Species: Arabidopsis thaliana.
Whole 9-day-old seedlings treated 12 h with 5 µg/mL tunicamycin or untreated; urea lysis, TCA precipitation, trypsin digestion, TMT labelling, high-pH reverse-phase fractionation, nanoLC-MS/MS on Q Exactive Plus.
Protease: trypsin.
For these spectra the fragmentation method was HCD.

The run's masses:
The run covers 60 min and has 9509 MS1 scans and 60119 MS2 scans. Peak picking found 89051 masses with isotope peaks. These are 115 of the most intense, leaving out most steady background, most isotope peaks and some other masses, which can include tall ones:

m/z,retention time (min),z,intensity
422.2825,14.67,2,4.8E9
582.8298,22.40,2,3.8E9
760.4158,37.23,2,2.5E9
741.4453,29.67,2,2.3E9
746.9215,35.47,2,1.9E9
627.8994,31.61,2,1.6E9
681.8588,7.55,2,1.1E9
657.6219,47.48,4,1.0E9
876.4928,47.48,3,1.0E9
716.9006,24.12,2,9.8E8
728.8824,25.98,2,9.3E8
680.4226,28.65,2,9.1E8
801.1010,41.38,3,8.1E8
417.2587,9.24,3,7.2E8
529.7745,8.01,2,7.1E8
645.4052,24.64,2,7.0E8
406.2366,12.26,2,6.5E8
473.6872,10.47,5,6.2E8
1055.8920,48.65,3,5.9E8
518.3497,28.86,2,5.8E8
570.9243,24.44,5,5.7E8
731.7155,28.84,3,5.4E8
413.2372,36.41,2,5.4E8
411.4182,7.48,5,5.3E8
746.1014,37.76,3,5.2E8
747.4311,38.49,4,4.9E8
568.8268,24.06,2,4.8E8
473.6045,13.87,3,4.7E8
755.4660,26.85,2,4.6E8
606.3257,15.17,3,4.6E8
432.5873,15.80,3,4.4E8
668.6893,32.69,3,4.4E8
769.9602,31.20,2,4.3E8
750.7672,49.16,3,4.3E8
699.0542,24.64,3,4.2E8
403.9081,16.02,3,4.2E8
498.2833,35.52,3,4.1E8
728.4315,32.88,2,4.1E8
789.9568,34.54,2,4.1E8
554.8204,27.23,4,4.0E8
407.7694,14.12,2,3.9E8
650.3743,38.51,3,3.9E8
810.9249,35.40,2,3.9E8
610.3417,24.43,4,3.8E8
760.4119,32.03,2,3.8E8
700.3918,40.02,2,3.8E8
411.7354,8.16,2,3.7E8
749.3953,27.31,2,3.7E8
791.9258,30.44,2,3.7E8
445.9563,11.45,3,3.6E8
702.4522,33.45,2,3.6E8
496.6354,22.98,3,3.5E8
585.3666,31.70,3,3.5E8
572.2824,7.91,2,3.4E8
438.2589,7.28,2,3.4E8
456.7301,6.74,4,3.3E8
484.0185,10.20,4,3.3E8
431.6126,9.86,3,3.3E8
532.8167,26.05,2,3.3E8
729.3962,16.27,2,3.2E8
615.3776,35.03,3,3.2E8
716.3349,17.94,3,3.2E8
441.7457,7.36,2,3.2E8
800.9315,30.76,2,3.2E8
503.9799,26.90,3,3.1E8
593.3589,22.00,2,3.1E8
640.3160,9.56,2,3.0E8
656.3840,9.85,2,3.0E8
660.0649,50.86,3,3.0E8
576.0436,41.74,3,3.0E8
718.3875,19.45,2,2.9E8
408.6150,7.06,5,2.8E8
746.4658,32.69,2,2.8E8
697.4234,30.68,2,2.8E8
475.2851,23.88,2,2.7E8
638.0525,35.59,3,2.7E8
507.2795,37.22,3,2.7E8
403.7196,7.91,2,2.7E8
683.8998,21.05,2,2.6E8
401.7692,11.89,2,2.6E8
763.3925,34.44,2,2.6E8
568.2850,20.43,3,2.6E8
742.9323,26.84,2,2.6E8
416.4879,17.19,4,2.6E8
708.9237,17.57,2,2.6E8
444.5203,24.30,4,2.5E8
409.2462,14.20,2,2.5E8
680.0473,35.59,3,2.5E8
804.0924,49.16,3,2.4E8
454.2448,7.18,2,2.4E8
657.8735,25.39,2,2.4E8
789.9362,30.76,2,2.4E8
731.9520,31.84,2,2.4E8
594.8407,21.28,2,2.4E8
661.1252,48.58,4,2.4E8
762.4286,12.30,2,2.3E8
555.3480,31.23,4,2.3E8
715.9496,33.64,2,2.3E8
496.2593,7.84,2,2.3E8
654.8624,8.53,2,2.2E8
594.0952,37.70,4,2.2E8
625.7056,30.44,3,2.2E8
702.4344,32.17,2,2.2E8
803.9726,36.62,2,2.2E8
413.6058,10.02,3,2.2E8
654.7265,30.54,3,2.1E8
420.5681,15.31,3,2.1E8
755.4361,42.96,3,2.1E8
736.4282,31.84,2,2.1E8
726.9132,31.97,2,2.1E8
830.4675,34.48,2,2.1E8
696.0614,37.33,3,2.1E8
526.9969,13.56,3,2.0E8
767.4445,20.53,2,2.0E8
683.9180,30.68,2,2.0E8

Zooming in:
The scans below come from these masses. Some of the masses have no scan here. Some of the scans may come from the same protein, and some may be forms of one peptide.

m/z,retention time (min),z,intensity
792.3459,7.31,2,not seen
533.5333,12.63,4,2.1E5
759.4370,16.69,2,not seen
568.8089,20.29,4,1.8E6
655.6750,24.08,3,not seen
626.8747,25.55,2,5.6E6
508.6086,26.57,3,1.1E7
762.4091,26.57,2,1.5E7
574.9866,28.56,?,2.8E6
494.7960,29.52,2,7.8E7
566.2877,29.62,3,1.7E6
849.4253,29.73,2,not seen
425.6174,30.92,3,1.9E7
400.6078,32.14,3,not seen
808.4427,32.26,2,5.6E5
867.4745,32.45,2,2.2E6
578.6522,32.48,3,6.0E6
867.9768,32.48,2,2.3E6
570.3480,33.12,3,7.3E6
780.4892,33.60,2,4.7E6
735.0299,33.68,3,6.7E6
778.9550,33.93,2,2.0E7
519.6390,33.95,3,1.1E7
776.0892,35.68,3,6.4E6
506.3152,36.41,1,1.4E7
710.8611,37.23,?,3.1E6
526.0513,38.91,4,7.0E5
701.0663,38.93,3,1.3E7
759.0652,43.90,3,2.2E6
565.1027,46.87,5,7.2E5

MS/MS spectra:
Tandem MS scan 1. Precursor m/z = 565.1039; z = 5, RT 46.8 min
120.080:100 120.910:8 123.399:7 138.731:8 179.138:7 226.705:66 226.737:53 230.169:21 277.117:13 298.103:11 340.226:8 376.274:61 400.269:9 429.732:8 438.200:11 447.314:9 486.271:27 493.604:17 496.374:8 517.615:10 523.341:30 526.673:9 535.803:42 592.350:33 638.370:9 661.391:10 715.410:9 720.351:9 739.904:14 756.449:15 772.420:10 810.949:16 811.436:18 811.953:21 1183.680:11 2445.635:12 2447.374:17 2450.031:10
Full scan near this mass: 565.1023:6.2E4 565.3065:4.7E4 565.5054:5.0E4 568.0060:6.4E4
Ion assignments: no ion series assigned
First choice: unidentified

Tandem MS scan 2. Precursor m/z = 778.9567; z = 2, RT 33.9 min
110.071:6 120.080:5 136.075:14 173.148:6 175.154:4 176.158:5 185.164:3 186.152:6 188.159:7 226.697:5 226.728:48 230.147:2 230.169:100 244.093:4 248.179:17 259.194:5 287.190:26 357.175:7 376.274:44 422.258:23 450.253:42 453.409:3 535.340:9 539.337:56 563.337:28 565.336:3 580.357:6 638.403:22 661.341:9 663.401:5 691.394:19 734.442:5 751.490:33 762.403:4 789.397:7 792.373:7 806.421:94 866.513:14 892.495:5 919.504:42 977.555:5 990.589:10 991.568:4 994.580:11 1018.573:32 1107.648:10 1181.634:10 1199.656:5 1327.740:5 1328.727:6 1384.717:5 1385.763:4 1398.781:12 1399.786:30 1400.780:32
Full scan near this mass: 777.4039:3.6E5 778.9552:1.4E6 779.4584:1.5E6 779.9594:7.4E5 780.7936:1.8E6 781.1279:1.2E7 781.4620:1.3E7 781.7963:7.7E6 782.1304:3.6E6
Ion assignments: [(230.169, "tag ion"), (806.421, "b5"), (539.337, "y2"), (376.274, "y1"), (450.253, "b2"), (919.504, "b6"), (751.490, "y4"), (1018.573, "b7"), (563.337, "b3"), (287.190, "b1"), (422.258, "a2"), (638.403, "y3"), (691.394, "b4"), (866.513, "y5"), (136.075, "imm(Y)"), (994.580, "y6"), (1181.634, "b8"), (990.589, "a7"), (1107.648, "y7"), (535.340, "a3"), (357.175, "internal LQD"), (789.397, "b5-NH3"), (663.401, "a4"), (977.555, "y6-NH3"), (259.194, "a1"), (244.093, "internal QD")]
First choice: (tmt)-GYLQDLVYK(tmt), 0.99

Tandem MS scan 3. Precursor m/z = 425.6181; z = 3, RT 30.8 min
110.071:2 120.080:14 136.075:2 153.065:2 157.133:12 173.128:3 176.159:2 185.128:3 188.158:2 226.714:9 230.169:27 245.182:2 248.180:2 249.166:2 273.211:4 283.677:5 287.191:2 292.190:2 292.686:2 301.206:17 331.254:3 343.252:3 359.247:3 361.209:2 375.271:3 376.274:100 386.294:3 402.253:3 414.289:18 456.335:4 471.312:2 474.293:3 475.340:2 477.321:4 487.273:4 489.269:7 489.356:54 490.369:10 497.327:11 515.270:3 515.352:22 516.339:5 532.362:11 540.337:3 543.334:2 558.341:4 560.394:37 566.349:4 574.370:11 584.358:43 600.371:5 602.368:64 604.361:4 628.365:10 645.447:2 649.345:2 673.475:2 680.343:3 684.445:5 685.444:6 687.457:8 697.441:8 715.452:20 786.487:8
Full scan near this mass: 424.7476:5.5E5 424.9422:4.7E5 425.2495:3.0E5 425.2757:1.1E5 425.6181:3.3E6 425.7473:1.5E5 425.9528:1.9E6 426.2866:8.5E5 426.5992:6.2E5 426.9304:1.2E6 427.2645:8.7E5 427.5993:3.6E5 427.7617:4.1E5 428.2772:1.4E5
Ion assignments: [(376.274, "y1"), (602.368, "b4"), (489.356, "y2"), (584.358, "b4-H2O"), (560.394, "y3"), (230.169, "tag ion"), (715.452, "b5"), (414.289, "b2"), (301.206, "b1"), (157.133, "internal LA-CO"), (574.370, "a4"), (497.327, "b3-H2O"), (687.457, "a5"), (697.441, "b5-H2O"), (786.487, "b6"), (273.211, "a1"), (359.247, "y1-NH3"), (185.128, "internal LA"), (386.294, "a2"), (245.182, "y2^2"), (673.475, "y4")]
First choice: (tmt)-ALTSLALK(tmt), 0.99

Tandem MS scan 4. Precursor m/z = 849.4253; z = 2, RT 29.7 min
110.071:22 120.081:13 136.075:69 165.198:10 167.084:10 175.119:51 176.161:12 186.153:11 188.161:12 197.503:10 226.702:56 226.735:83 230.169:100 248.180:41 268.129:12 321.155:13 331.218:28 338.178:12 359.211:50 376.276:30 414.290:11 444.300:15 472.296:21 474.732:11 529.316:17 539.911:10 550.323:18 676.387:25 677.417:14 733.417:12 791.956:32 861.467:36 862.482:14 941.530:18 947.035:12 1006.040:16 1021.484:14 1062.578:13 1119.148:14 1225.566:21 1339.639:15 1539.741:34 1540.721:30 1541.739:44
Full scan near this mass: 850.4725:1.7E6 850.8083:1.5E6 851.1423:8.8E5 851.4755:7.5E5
Ion assignments: [(230.169, "tag ion"), (136.075, "imm(Y)"), (175.119, "y1"), (359.211, "b1"), (861.467, "b6"), (331.218, "a1"), (676.387, "b4"), (472.296, "b2"), (1225.566, "y10"), (529.316, "b3"), (444.300, "a2"), (1021.484, "y8"), (862.482, "b6+i"), (321.155, "y2-NH3"), (120.081, "imm(F)"), (733.417, "b5"), (338.178, "y2")]
First choice: (tmt)-ELGFGQYTAYYR as its M+1 isotope, 0.99

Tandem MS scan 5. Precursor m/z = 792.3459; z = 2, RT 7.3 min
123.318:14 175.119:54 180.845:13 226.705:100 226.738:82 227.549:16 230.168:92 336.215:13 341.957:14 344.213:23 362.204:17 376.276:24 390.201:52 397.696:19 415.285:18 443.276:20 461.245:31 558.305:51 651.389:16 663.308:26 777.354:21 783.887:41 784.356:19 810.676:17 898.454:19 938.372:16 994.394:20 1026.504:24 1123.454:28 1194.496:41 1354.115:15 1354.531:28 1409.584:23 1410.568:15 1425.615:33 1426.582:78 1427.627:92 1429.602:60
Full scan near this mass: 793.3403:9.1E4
Ion assignments: [(230.168, "tag ion"), (175.119, "y1"), (390.201, "b1"), (1194.496, "b8"), (461.245, "y4"), (1123.454, "b7"), (663.308, "b3"), (1409.584, "b10"), (777.354, "b4"), (994.394, "b6"), (362.204, "a1"), (1410.568, "b10+i")]
First choice: (tmt)-C(cam)LC(cam)NC(cam)GEASQR, 0.99

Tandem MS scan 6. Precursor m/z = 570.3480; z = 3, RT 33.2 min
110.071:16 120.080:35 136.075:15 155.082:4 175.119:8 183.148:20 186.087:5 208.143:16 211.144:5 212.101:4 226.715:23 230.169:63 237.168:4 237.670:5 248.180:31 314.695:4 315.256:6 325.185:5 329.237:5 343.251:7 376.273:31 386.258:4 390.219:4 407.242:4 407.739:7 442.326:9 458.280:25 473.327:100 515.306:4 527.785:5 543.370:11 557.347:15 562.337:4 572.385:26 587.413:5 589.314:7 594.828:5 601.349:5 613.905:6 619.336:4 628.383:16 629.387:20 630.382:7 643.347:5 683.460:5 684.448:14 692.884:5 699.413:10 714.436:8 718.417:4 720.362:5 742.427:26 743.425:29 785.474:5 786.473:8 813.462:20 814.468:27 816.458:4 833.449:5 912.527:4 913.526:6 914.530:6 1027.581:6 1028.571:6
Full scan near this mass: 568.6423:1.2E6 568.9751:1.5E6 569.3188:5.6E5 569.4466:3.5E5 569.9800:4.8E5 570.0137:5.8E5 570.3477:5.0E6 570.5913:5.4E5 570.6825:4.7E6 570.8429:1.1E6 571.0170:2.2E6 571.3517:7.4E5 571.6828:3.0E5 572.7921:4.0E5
Ion assignments: [(473.327, "y2"), (230.169, "tag ion"), (376.273, "y1"), (742.427, "b5"), (458.280, "b2"), (813.462, "b6"), (628.383, "b4"), (557.347, "b3"), (714.436, "a5"), (343.251, "b1"), (315.256, "a1"), (683.460, "y4"), (785.474, "a6"), (325.185, "internal NPL"), (912.527, "b7"), (237.168, "y2^2")]
First choice: (tmt)-LDVANAVNPLPK(tmt), 0.99

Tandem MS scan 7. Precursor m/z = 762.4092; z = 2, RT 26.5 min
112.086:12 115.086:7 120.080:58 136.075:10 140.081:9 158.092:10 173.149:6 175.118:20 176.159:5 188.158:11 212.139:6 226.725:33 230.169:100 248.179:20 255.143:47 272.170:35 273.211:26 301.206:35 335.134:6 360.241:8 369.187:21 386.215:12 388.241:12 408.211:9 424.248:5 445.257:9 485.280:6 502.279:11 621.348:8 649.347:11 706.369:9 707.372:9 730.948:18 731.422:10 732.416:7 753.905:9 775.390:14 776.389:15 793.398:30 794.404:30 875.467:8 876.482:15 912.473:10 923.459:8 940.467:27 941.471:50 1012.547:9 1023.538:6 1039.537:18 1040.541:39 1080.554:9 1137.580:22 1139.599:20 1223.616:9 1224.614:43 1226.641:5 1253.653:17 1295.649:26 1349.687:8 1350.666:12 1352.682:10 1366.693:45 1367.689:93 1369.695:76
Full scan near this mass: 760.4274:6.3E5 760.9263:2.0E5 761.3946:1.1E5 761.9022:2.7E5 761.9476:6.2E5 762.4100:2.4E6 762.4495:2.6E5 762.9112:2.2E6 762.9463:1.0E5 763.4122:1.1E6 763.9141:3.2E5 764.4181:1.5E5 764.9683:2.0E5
Ion assignments: [(230.169, "tag ion"), (120.080, "imm(F)"), (255.143, "y2-NH3"), (272.170, "y2"), (301.206, "b1"), (794.404, "b7+i"), (793.398, "b7"), (940.467, "b8"), (273.211, "a1"), (369.187, "y3-NH3"), (175.118, "y1"), (1039.537, "b9"), (775.390, "b7-H2O"), (388.241, "b2"), (112.086, "imm(R-NH3)"), (386.215, "y3"), (502.279, "b4"), (649.347, "b5"), (158.092, "y1-NH3"), (731.422, "y6"), (912.473, "a8"), (1223.616, "y12"), (445.257, "b3"), (706.369, "b6"), (875.467, "y8"), (1349.687, "b12"), (360.241, "a2"), (621.348, "a5"), (732.416, "y6+i"), (485.280, "y4")]
First choice: (tmt)-ASGGFGSFVVNPR, 0.99

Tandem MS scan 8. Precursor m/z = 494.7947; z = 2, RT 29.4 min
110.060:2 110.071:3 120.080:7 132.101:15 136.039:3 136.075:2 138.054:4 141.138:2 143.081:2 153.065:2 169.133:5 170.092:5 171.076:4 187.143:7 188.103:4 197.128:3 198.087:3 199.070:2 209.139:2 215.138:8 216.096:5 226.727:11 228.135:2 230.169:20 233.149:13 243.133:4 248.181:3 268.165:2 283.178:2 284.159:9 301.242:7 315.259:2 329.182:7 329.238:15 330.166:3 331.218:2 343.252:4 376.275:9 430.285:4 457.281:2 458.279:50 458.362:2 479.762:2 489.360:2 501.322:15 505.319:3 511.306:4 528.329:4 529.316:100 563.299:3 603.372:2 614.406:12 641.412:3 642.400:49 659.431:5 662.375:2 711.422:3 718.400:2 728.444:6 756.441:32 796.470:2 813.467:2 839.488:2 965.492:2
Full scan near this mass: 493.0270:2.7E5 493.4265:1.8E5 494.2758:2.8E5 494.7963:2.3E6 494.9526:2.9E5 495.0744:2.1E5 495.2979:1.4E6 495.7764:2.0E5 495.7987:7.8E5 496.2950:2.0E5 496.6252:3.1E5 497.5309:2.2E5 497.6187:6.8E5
Ion assignments: [(529.316, "b3"), (458.279, "b2"), (642.400, "b4"), (756.441, "b5"), (230.169, "tag ion"), (501.322, "a3"), (132.101, "y1"), (329.238, "b1"), (233.149, "y2"), (614.406, "a4"), (215.138, "y2-H2O"), (301.242, "a1"), (329.182, "y3-H2O"), (728.444, "a5"), (216.096, "internal NT"), (430.285, "a2"), (511.306, "b3-H2O"), (188.103, "internal NT-CO"), (330.166, "y3-NH3"), (198.087, "internal NT-H2O"), (228.135, "internal LN")]
First choice: (tmt)-VEALNTI, 0.99

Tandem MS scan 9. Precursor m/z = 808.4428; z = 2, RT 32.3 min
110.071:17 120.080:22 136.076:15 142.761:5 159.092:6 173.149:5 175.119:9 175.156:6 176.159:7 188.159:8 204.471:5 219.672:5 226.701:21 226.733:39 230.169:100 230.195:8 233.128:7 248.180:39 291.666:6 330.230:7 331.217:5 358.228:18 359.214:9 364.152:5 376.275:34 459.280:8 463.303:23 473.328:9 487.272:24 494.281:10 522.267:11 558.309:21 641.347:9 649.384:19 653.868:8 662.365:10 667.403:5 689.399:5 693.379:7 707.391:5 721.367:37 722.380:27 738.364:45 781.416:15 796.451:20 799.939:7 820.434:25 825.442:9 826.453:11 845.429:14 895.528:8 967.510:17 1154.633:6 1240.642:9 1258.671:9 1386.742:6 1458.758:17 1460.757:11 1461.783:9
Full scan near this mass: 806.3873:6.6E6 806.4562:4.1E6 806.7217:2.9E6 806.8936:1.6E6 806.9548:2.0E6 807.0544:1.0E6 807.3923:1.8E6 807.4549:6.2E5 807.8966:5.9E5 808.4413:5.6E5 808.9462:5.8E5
Ion assignments: [(230.169, "tag ion"), (721.367, "b4"), (376.275, "y1"), (722.380, "b4+i"), (820.434, "b5"), (487.272, "b2"), (463.303, "y2"), (120.080, "imm(F)"), (558.309, "b3"), (796.451, "y4"), (649.384, "y3"), (358.228, "b1"), (967.510, "b6"), (136.076, "imm(Y)"), (1240.642, "b8"), (1258.671, "y8"), (895.528, "y5"), (459.280, "a2"), (330.230, "a1"), (693.379, "a4"), (799.939, "prec-NH3^2"), (159.092, "imm(W)"), (364.152, "internal EAY")]
First choice: (tmt)-QEAYVFWSK(tmt), 0.99

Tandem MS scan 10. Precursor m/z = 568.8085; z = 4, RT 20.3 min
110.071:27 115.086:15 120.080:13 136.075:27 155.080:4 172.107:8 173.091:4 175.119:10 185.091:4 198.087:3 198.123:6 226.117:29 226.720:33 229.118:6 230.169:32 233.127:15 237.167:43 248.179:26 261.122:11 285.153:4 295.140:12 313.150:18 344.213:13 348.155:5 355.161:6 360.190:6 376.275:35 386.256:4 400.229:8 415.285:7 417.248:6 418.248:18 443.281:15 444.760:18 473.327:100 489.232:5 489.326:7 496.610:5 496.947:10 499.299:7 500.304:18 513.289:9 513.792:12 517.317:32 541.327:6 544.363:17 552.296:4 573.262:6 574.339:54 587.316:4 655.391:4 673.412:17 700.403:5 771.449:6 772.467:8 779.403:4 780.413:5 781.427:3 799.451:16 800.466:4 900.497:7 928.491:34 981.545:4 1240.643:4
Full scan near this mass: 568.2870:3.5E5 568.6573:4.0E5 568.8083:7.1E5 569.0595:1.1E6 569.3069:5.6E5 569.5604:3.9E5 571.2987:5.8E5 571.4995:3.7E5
Ion assignments: [(473.327, "y2"), (574.339, "b4"), (237.167, "y2^2"), (376.275, "y1"), (928.491, "b7"), (230.169, "tag ion"), (517.317, "b3"), (226.117, "internal PQ"), (136.075, "imm(Y)"), (313.150, "internal PQS"), (418.248, "b2"), (544.363, "y3"), (673.412, "y4"), (799.451, "b6"), (233.127, "internal PY-CO"), (295.140, "internal PQS-H2O"), (261.122, "internal PY"), (772.467, "y5"), (499.299, "b3-H2O"), (900.497, "a7"), (489.326, "a3"), (573.262, "internal PQSPY"), (198.123, "internal PQ-CO"), (360.190, "internal PYV"), (771.449, "a6"), (229.118, "internal VE"), (355.161, "internal PQE"), (348.155, "internal SPY"), (489.232, "internal PYVE"), (655.391, "y4-H2O"), (155.080, "internal GP"), (800.466, "b6+i"), (185.091, "internal SP"), (1240.643, "b10"), (781.427, "b6-H2O")]
First choice: (tmt)-STVGPQEPQSPYVEAPK(tmt), 0.99

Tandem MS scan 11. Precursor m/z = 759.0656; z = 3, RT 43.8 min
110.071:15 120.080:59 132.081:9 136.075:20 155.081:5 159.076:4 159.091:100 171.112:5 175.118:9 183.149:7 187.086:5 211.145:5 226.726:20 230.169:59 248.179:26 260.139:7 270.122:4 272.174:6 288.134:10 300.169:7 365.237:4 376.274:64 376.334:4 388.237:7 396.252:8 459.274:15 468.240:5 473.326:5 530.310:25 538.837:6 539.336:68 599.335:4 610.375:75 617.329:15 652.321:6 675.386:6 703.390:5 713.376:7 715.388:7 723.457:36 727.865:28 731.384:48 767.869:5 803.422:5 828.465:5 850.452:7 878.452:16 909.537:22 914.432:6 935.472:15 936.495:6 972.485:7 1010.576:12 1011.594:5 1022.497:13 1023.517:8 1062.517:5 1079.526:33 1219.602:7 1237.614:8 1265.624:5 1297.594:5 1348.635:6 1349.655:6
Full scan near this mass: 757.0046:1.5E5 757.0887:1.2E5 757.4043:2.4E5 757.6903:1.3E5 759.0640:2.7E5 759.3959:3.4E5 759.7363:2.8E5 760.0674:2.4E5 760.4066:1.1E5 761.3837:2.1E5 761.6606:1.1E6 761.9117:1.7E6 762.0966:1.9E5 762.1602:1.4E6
Ion assignments: [(159.091, "imm(W)"), (610.375, "y3"), (539.336, "y2"), (376.274, "y1"), (230.169, "tag ion"), (120.080, "imm(F)"), (731.384, "b6"), (723.457, "y4"), (1079.526, "b10"), (530.310, "b4"), (909.537, "y5"), (136.075, "imm(Y)"), (878.452, "b7"), (935.472, "b8"), (459.274, "b3"), (1022.497, "b9"), (1010.576, "y6"), (288.134, "internal WT"), (1023.517, "b9+i"), (260.139, "internal WT-CO"), (300.169, "internal WL"), (850.452, "a7"), (388.237, "b2"), (713.376, "b6-H2O"), (1349.655, "b12-H2O+i"), (1348.635, "b12-H2O"), (272.174, "internal WL-CO"), (703.390, "a6"), (1011.594, "y6+i"), (599.335, "b5-H2O"), (270.122, "internal WT-H2O"), (159.076, "internal AS")]
First choice: (tmt)-SAAASNFGSGWTWLAYK(tmt), 0.99

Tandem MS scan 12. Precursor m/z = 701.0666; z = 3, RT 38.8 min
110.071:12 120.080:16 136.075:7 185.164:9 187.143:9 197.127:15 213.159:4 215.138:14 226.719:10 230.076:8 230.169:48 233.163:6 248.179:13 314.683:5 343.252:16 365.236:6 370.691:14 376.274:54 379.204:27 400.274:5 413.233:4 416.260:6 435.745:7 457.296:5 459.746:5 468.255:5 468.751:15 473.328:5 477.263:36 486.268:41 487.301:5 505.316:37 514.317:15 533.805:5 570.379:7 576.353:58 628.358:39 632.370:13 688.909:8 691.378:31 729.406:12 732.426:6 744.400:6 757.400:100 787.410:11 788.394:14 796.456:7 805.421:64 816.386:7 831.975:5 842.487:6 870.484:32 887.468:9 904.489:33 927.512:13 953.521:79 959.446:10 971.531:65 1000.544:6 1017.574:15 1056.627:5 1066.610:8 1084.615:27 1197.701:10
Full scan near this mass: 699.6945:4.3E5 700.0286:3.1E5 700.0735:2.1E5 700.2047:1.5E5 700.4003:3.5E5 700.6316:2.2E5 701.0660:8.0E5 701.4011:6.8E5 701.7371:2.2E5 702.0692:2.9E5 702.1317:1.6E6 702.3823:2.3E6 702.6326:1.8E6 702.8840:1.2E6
Ion assignments: [(757.400, "b5"), (953.521, "b7-H2O"), (971.531, "b7"), (805.421, "y5"), (576.353, "y3"), (376.274, "y1"), (230.169, "tag ion"), (628.358, "b4"), (505.316, "y2"), (904.489, "y6"), (870.484, "b6"), (691.378, "y4"), (1084.615, "b8"), (343.252, "b1"), (197.127, "internal IT-H2O"), (514.317, "b3"), (1017.574, "y7"), (788.394, "y5-NH3"), (215.138, "internal IT"), (729.406, "a5"), (787.410, "y5-H2O"), (1197.701, "b9"), (187.143, "internal IT-CO"), (887.468, "y6-NH3"), (185.164, "internal LV-CO"), (1066.610, "b8-H2O"), (230.076, "internal ND"), (842.487, "a6"), (1000.544, "y7-NH3"), (1056.627, "a8"), (487.301, "y2-H2O"), (400.274, "b2"), (213.159, "internal LV")]
First choice: (tmt)-IGNNEITILVNDAEK(tmt), 0.99

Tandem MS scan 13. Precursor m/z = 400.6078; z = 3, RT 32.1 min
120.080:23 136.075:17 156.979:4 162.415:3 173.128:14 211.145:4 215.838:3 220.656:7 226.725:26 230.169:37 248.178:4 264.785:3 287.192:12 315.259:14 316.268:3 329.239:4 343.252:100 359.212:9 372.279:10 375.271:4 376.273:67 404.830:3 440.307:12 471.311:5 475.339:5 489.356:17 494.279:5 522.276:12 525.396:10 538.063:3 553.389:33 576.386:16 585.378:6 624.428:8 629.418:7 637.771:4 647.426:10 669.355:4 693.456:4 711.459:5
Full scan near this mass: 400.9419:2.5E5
Ion assignments: [(343.252, "b1"), (376.273, "y1"), (230.169, "tag ion"), (553.389, "b3"), (489.356, "y2"), (576.386, "y3"), (315.259, "a1"), (440.307, "b2"), (525.396, "a3"), (647.426, "y4"), (624.428, "b4"), (629.418, "y4-H2O"), (711.459, "b5"), (211.145, "internal PI"), (693.456, "b5-H2O"), (316.268, "a1+i")]
First choice: (tmt)-IPIASLK(tmt), 0.99

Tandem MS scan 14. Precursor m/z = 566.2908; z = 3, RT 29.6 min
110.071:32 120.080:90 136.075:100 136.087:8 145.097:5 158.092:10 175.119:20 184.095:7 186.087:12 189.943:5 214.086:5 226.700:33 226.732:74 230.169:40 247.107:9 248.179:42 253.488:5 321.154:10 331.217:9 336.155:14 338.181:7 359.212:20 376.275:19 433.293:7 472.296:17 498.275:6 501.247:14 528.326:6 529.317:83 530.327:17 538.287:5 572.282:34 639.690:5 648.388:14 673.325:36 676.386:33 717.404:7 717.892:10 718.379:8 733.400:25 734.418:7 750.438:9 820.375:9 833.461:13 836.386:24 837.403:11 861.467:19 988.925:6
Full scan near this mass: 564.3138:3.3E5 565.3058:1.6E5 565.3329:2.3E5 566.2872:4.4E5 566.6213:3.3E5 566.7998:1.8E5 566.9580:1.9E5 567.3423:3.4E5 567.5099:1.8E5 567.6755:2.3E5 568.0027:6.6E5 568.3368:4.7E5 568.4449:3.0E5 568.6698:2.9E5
Ion assignments: [(136.075, "imm(Y)"), (120.080, "imm(F)"), (529.317, "b3"), (230.169, "tag ion"), (673.325, "y5"), (572.282, "y4"), (676.386, "b4"), (733.400, "b5"), (836.386, "y6"), (175.119, "y1"), (359.212, "b1"), (861.467, "b6"), (530.327, "b3+i"), (472.296, "b2"), (648.388, "a4"), (336.155, "internal YTA"), (501.247, "y3"), (833.461, "a6"), (186.087, "internal GQ"), (837.403, "y6+i"), (321.154, "y2-NH3"), (158.092, "y1-NH3"), (331.217, "a1"), (338.181, "y2")]
First choice: (tmt)-ELGFGQYTAYYR, 0.90

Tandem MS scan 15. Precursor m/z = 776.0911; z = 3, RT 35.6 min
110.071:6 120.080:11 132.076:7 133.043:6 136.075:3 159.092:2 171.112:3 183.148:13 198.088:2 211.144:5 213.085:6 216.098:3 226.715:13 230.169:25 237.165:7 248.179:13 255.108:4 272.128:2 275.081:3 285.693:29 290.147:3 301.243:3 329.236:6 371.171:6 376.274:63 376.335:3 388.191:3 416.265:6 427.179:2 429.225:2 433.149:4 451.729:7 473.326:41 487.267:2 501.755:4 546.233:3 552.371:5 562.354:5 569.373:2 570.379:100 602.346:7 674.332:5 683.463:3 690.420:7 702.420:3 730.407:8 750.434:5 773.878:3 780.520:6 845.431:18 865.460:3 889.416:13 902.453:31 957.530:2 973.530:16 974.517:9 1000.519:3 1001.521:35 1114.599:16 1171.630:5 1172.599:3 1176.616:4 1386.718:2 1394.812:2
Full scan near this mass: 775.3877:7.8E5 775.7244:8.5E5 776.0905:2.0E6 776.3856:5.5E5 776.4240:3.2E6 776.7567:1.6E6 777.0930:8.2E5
Ion assignments: [(570.379, "y3"), (376.274, "y1"), (473.326, "y2"), (1001.521, "b7"), (902.453, "b6"), (285.693, "y3^2"), (230.169, "tag ion"), (845.431, "b5"), (973.530, "a7"), (1114.599, "b8"), (183.148, "internal PI-CO"), (974.517, "a7+i"), (730.407, "b4"), (602.346, "b3"), (237.165, "y2^2"), (329.236, "b1"), (416.265, "b2"), (371.171, "internal C(cam)PI"), (780.520, "y5"), (133.043, "imm(C(cam))"), (1171.630, "b9"), (552.371, "y3-H2O"), (211.144, "internal PI"), (433.149, "internal GTNC(cam)"), (275.081, "internal NC(cam)"), (216.098, "internal TN"), (171.112, "internal LG"), (301.243, "a1"), (702.420, "a4"), (683.463, "y4"), (1386.718, "b11"), (198.088, "internal TN-H2O"), (159.092, "imm(W)")]
First choice: (tmt)-VSWQDGVLGTNC(cam)PIPPK(tmt), 0.99
Apparently also in the isolation window: (tmt)-SQNDTNLFPDVDSTWK(tmt) [z=3] - y2 562.354, b4 674.332, y4 750.434, y5 865.460, b6 889.416, y8 1176.616

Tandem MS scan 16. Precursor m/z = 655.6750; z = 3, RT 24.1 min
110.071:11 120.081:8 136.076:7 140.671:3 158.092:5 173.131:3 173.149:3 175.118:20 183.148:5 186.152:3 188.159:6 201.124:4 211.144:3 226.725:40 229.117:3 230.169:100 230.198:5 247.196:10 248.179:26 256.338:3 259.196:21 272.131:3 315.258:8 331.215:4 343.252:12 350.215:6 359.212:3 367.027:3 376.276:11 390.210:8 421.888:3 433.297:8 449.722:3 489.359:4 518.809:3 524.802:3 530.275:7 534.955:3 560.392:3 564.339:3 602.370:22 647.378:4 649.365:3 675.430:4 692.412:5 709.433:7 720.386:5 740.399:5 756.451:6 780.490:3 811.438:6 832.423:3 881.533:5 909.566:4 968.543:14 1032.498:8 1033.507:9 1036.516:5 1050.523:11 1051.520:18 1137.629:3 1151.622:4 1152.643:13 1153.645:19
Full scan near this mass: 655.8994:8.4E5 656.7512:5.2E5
Ion assignments: [(230.169, "tag ion"), (259.196, "a1"), (376.276, "y1"), (390.210, "y5^2"), (433.297, "y2"), (530.275, "b3"), (811.438, "b6"), (740.399, "b5"), (647.378, "y4-H2O"), (564.339, "y3")]
First choice: (tmt)-GNEPLALDM(ox)NTMGK(tmt), 0.85 / (tmt)-GNEPLALDMNTM(ox)GK(tmt), 0.05
Positional isomers that this scan does not fully resolve.

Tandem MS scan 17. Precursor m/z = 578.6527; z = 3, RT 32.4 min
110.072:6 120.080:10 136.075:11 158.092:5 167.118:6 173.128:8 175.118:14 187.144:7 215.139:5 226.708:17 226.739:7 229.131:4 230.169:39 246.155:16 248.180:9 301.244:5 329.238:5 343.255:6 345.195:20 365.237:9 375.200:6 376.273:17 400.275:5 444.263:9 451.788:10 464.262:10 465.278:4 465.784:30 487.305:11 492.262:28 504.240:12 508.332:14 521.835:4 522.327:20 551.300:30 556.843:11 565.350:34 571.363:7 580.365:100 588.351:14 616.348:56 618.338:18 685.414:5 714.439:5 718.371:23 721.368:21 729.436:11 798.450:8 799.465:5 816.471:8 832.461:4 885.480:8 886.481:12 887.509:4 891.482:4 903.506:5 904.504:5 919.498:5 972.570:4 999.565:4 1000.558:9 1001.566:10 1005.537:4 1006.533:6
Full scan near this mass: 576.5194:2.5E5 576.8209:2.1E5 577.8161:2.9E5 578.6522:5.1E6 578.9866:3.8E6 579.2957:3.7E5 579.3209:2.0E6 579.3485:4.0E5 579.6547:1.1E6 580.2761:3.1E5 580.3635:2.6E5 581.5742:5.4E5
Ion assignments: [(616.348, "b4"), (230.169, "tag ion"), (551.300, "y10-NH3^2"), (718.371, "y6"), (246.155, "y2"), (588.351, "a4"), (175.118, "y1"), (504.240, "y4"), (487.305, "b3"), (729.436, "b5"), (885.480, "b7-H2O"), (798.450, "b6-H2O"), (816.471, "b6"), (343.255, "b1"), (375.200, "y3"), (400.275, "b2"), (158.092, "y1-NH3"), (904.504, "b7+i"), (903.506, "b7"), (799.465, "b6-H2O+i"), (229.131, "y2-NH3"), (1005.537, "y9")]
First choice: (tmt)-IGSEISSLTLEEAR, 0.99

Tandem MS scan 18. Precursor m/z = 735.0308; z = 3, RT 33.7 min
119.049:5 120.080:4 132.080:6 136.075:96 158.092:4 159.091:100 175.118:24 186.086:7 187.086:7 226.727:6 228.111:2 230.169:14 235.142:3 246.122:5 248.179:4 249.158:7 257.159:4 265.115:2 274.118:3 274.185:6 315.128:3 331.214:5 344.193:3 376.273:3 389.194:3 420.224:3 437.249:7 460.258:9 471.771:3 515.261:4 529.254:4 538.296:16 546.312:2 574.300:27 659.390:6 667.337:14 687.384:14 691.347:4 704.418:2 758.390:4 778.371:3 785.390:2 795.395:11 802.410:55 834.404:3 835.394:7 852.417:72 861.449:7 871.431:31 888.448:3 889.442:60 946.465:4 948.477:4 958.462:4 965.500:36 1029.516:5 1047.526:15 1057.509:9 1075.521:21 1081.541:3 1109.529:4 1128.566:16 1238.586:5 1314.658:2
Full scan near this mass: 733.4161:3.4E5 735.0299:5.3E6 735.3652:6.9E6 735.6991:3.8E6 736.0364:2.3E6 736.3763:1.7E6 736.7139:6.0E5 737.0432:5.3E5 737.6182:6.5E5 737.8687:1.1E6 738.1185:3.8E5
Ion assignments: [(159.091, "imm(W)"), (136.075, "imm(Y)"), (852.417, "y7"), (889.442, "b6"), (802.410, "b5"), (965.500, "y8"), (871.431, "b6-H2O"), (574.300, "b3"), (175.118, "y1"), (1075.521, "b7"), (538.296, "y4"), (1128.566, "y9"), (1047.526, "a7"), (667.337, "y5"), (230.169, "tag ion"), (687.384, "b4"), (795.395, "y6"), (1057.509, "b7-H2O"), (460.258, "b2"), (861.449, "a6"), (437.249, "y3"), (186.086, "internal GQ"), (835.394, "y7-NH3"), (659.390, "a4"), (274.185, "y2"), (1238.586, "b8"), (331.214, "b1"), (246.122, "internal SW-CO"), (257.159, "y2-NH3"), (948.477, "y8-NH3"), (158.092, "y1-NH3"), (274.118, "internal SW"), (420.224, "y3-NH3"), (834.404, "y7-H2O"), (778.371, "y6-NH3"), (315.128, "internal GQE"), (389.194, "y6-H2O^2"), (265.115, "internal TY"), (785.390, "b5-NH3")]
First choice: (tmt)-TENLDSWYLGQETYVR, 0.99

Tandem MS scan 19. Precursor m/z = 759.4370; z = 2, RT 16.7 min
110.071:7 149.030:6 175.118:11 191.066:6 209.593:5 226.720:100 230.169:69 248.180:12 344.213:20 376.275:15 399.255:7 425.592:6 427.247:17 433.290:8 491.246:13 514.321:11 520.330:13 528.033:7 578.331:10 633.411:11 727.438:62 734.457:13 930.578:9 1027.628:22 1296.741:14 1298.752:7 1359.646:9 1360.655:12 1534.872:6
Ion assignments: [(230.169, "tag ion"), (727.438, "prec-CH4SO^2"), (1027.628, "y8"), (344.213, "b1"), (427.247, "b2-CH4SO"), (376.275, "y1"), (520.330, "y3"), (734.457, "y5"), (491.246, "b2"), (514.321, "y8^2"), (633.411, "y4"), (930.578, "y7"), (433.290, "y2")]
First choice: (tmt)-NM(ox)PPVTISGK(tmt), 0.99

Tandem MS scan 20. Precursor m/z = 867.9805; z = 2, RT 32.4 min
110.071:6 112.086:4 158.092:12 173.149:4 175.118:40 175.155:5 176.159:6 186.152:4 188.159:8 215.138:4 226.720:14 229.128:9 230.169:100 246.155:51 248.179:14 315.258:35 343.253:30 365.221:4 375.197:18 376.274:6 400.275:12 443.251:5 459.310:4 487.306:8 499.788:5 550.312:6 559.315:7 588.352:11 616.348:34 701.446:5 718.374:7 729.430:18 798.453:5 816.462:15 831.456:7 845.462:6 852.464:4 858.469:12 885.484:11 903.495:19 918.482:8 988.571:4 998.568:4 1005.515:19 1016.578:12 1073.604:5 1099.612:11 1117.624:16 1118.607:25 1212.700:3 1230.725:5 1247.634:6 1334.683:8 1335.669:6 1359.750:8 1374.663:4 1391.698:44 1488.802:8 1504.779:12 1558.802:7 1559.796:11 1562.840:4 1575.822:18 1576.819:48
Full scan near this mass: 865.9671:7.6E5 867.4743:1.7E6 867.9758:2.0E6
Ion assignments: [(230.169, "tag ion"), (246.155, "y2"), (1391.698, "y13"), (175.118, "y1"), (315.258, "a1"), (616.348, "b4"), (343.253, "b1"), (1118.607, "y10"), (903.495, "b7"), (1005.515, "y9"), (729.430, "b5"), (375.197, "y3"), (1117.624, "b9"), (816.462, "b6"), (858.469, "prec-H2O^2"), (158.092, "y1-NH3"), (400.275, "b2"), (1016.578, "b8"), (588.352, "a4"), (885.484, "b7-H2O"), (1099.612, "b9-H2O"), (229.128, "y2-NH3"), (487.306, "b3"), (1334.683, "y12"), (1359.750, "b11"), (918.482, "y8"), (1488.802, "b12"), (831.456, "y7"), (718.374, "y6"), (1247.634, "y11"), (1335.669, "y12+i"), (798.453, "b6-H2O"), (1230.725, "b10"), (701.446, "a5"), (459.310, "a3"), (998.568, "b8-H2O"), (1374.663, "y13-NH3"), (112.086, "imm(R-NH3)"), (988.571, "a8"), (215.138, "internal LT"), (1212.700, "b10-H2O")]
First choice: (tmt)-IGSEISSLTLEEAR as its M+1 isotope, 0.90

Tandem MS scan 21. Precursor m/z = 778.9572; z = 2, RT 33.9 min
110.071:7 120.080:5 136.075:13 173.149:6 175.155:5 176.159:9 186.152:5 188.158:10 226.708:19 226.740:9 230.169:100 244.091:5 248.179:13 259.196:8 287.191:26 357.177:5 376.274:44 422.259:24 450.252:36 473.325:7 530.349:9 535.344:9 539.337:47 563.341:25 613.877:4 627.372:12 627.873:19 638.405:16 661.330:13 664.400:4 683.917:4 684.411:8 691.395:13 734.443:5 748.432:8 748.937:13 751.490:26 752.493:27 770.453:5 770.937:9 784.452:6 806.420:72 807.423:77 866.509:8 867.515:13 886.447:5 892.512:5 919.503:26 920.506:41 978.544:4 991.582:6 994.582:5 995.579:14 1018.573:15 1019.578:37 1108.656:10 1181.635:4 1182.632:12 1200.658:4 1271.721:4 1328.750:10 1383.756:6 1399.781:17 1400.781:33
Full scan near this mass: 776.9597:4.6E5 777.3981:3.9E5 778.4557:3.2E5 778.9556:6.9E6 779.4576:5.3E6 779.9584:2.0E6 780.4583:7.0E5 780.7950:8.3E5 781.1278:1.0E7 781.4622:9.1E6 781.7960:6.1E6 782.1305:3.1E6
The same precursor as scan 2 and at about the same time. Recurring here: that scan's b7, b8, y1, y2, y3, y4, y5 and y6.
Ion assignments: [(230.169, "tag ion"), (806.420, "b5"), (539.337, "y2"), (376.274, "y1"), (450.252, "b2"), (919.503, "b6"), (287.191, "b1"), (751.490, "y4"), (563.341, "b3"), (422.259, "a2"), (638.405, "y3"), (1018.573, "b7"), (691.395, "b4"), (136.075, "imm(Y)"), (535.344, "a3"), (259.196, "a1"), (866.509, "y5"), (357.177, "internal LQD"), (244.091, "internal QD"), (994.582, "y6"), (1181.635, "b8")]
First choice: (tmt)-GYLQDLVYK(tmt), 0.99

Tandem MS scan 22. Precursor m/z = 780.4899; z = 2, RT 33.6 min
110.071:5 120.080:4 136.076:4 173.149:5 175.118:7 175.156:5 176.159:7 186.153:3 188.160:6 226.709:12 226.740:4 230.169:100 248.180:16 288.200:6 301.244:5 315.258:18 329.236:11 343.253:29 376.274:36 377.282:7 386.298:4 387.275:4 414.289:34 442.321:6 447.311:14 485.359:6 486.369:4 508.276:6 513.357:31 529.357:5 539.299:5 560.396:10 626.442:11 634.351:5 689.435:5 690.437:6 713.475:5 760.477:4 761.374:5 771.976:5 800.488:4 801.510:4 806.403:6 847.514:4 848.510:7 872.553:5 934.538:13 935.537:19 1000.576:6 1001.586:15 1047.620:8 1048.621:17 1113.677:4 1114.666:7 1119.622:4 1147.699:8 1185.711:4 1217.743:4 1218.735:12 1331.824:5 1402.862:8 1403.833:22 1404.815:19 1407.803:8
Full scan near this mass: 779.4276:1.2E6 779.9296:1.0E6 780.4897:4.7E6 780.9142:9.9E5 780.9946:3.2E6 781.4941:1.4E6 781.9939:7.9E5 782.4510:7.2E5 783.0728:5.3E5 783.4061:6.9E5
Ion assignments: [(230.169, "tag ion"), (376.274, "y1"), (414.289, "b2"), (513.357, "b3"), (343.253, "b1"), (315.258, "a1"), (447.311, "y2"), (934.538, "y7"), (626.442, "b4"), (560.396, "y3"), (1047.620, "y8"), (377.282, "y1+i"), (1000.576, "b8"), (485.359, "a3"), (689.435, "y4"), (713.475, "b5"), (771.976, "prec-NH3^2"), (760.477, "y5"), (847.514, "y6"), (386.298, "a2"), (1113.677, "b9"), (486.369, "a3+i"), (1217.743, "y10")]
First choice: (tmt)-LAVISSAELAK(tmt), 0.99

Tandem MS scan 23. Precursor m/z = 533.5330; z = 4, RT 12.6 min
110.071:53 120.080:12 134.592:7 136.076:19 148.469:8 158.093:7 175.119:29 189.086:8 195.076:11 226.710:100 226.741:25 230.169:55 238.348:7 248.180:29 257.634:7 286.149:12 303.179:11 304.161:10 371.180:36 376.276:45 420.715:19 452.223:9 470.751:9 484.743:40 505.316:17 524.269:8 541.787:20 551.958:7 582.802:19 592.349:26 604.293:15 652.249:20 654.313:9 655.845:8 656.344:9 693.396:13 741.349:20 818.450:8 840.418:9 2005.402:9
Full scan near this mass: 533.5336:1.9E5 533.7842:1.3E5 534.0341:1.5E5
Ion assignments: [(230.169, "tag ion"), (110.071, "imm(H)"), (376.276, "y1"), (484.743, "b6^2"), (371.180, "b4^2"), (592.349, "y3"), (741.349, "b4"), (582.802, "b8-H2O^2"), (420.715, "b5^2"), (505.316, "y2"), (604.293, "b3"), (693.396, "y4"), (656.344, "b9^2+i"), (840.418, "b5"), (655.845, "b9^2"), (189.086, "internal TS")]
First choice: (tmt)-ENMHVQLTQQTSEK(tmt), 0.99

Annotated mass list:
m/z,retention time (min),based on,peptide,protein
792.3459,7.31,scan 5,(tmt)-C(cam)LC(cam)NC(cam)GEASQR,Beta-galactosidase (A0A178UNM5)
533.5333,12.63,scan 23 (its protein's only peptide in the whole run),(tmt)-ENMHVQLTQQTSEK(tmt),GAUT4 (rests on one peptide)
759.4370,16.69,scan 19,(tmt)-NM(ox)PPVTISGK(tmt),SKU5
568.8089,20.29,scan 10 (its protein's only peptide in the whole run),(tmt)-STVGPQEPQSPYVEAPK(tmt),DNAJ heat shock N-terminal domain-containing protein (Q9LPU3) (rests on one peptide)
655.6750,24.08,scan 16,(tmt)-GNEPLALDM(ox)NTMGK(tmt) (site uncertain),Beta-galactosidase (A0A178UNM5) (or a close relative)
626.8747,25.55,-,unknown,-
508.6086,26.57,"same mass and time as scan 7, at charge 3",(tmt)-ASGGFGSFVVNPR,SKU5
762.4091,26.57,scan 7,(tmt)-ASGGFGSFVVNPR,SKU5
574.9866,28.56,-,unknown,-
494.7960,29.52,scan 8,(tmt)-VEALNTI,atpE
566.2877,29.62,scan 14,(tmt)-ELGFGQYTAYYR,CYP83B1
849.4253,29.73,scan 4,(tmt)-ELGFGQYTAYYR as its M+1 isotope,CYP83B1
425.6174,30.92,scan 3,(tmt)-ALTSLALK(tmt),RPL12A (or a close relative)
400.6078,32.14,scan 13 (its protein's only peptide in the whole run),(tmt)-IPIASLK(tmt),RTNLB5 (rests on one peptide)
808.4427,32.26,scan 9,(tmt)-QEAYVFWSK(tmt),Beta-galactosidase (A0A178UNM5)
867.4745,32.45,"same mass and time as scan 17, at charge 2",(tmt)-IGSEISSLTLEEAR,RPL12A (or a close relative)
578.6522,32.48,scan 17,(tmt)-IGSEISSLTLEEAR,RPL12A (or a close relative)
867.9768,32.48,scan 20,(tmt)-IGSEISSLTLEEAR as its M+1 isotope,RPL12A (or a close relative)
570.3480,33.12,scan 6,(tmt)-LDVANAVNPLPK(tmt),FSD2
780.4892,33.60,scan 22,(tmt)-LAVISSAELAK(tmt),CYP83B1
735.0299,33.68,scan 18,(tmt)-TENLDSWYLGQETYVR,SKU5
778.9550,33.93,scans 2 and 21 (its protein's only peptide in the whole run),(tmt)-GYLQDLVYK(tmt),At4g02530 (rests on one peptide)
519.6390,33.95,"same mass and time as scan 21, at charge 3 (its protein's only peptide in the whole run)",(tmt)-GYLQDLVYK(tmt),At4g02530 (rests on one peptide)
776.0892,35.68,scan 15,(tmt)-VSWQDGVLGTNC(cam)PIPPK(tmt),SKU5
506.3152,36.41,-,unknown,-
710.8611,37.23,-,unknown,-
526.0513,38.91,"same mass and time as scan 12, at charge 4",(tmt)-IGNNEITILVNDAEK(tmt),atpE
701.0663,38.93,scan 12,(tmt)-IGNNEITILVNDAEK(tmt),atpE
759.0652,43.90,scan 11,(tmt)-SAAASNFGSGWTWLAYK(tmt),FSD2
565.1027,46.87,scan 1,unknown,-

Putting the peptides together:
- Scans 3, 17 and 20: 2 peptides of Large ribosomal subunit protein bL12cz (RPL12A, P36210). These scans cover residues 69-82 and 145-152 of its 191 residues. Each could also come from a close relative.
- Scans 4, 14 and 22: 2 peptides of Cytochrome P450 83B1 (CYP83B1, O65782). These scans cover residues 74-84 and 112-123 of its 499 residues.
- Scans 5, 9 and 16: 3 peptides of Beta-galactosidase (AXX17_At5g56070, A0A178UNM5). These scans cover residues 361-369, 630-643 and 680-690 of its 724 residues. 1 of the peptides could also come from a close relative.
- Scans 6 and 11: 2 peptides of Superoxide dismutase [Fe] 2, chloroplastic (FSD2, Q9LU64). These scans cover residues 168-184 and 188-199 of its 305 residues.
- Scans 7, 15, 18 and 19: 4 peptides of Monocopper oxidase-like protein SKU5 (SKU5, Q9SU40). These scans cover residues 89-105, 132-144, 371-380 and 511-526 of its 587 residues.
- Scans 8 and 12: 2 peptides of ATP synthase epsilon chain, chloroplastic (atpE, P09468). These scans cover residues 69-83 and 126-132 of its 132 residues.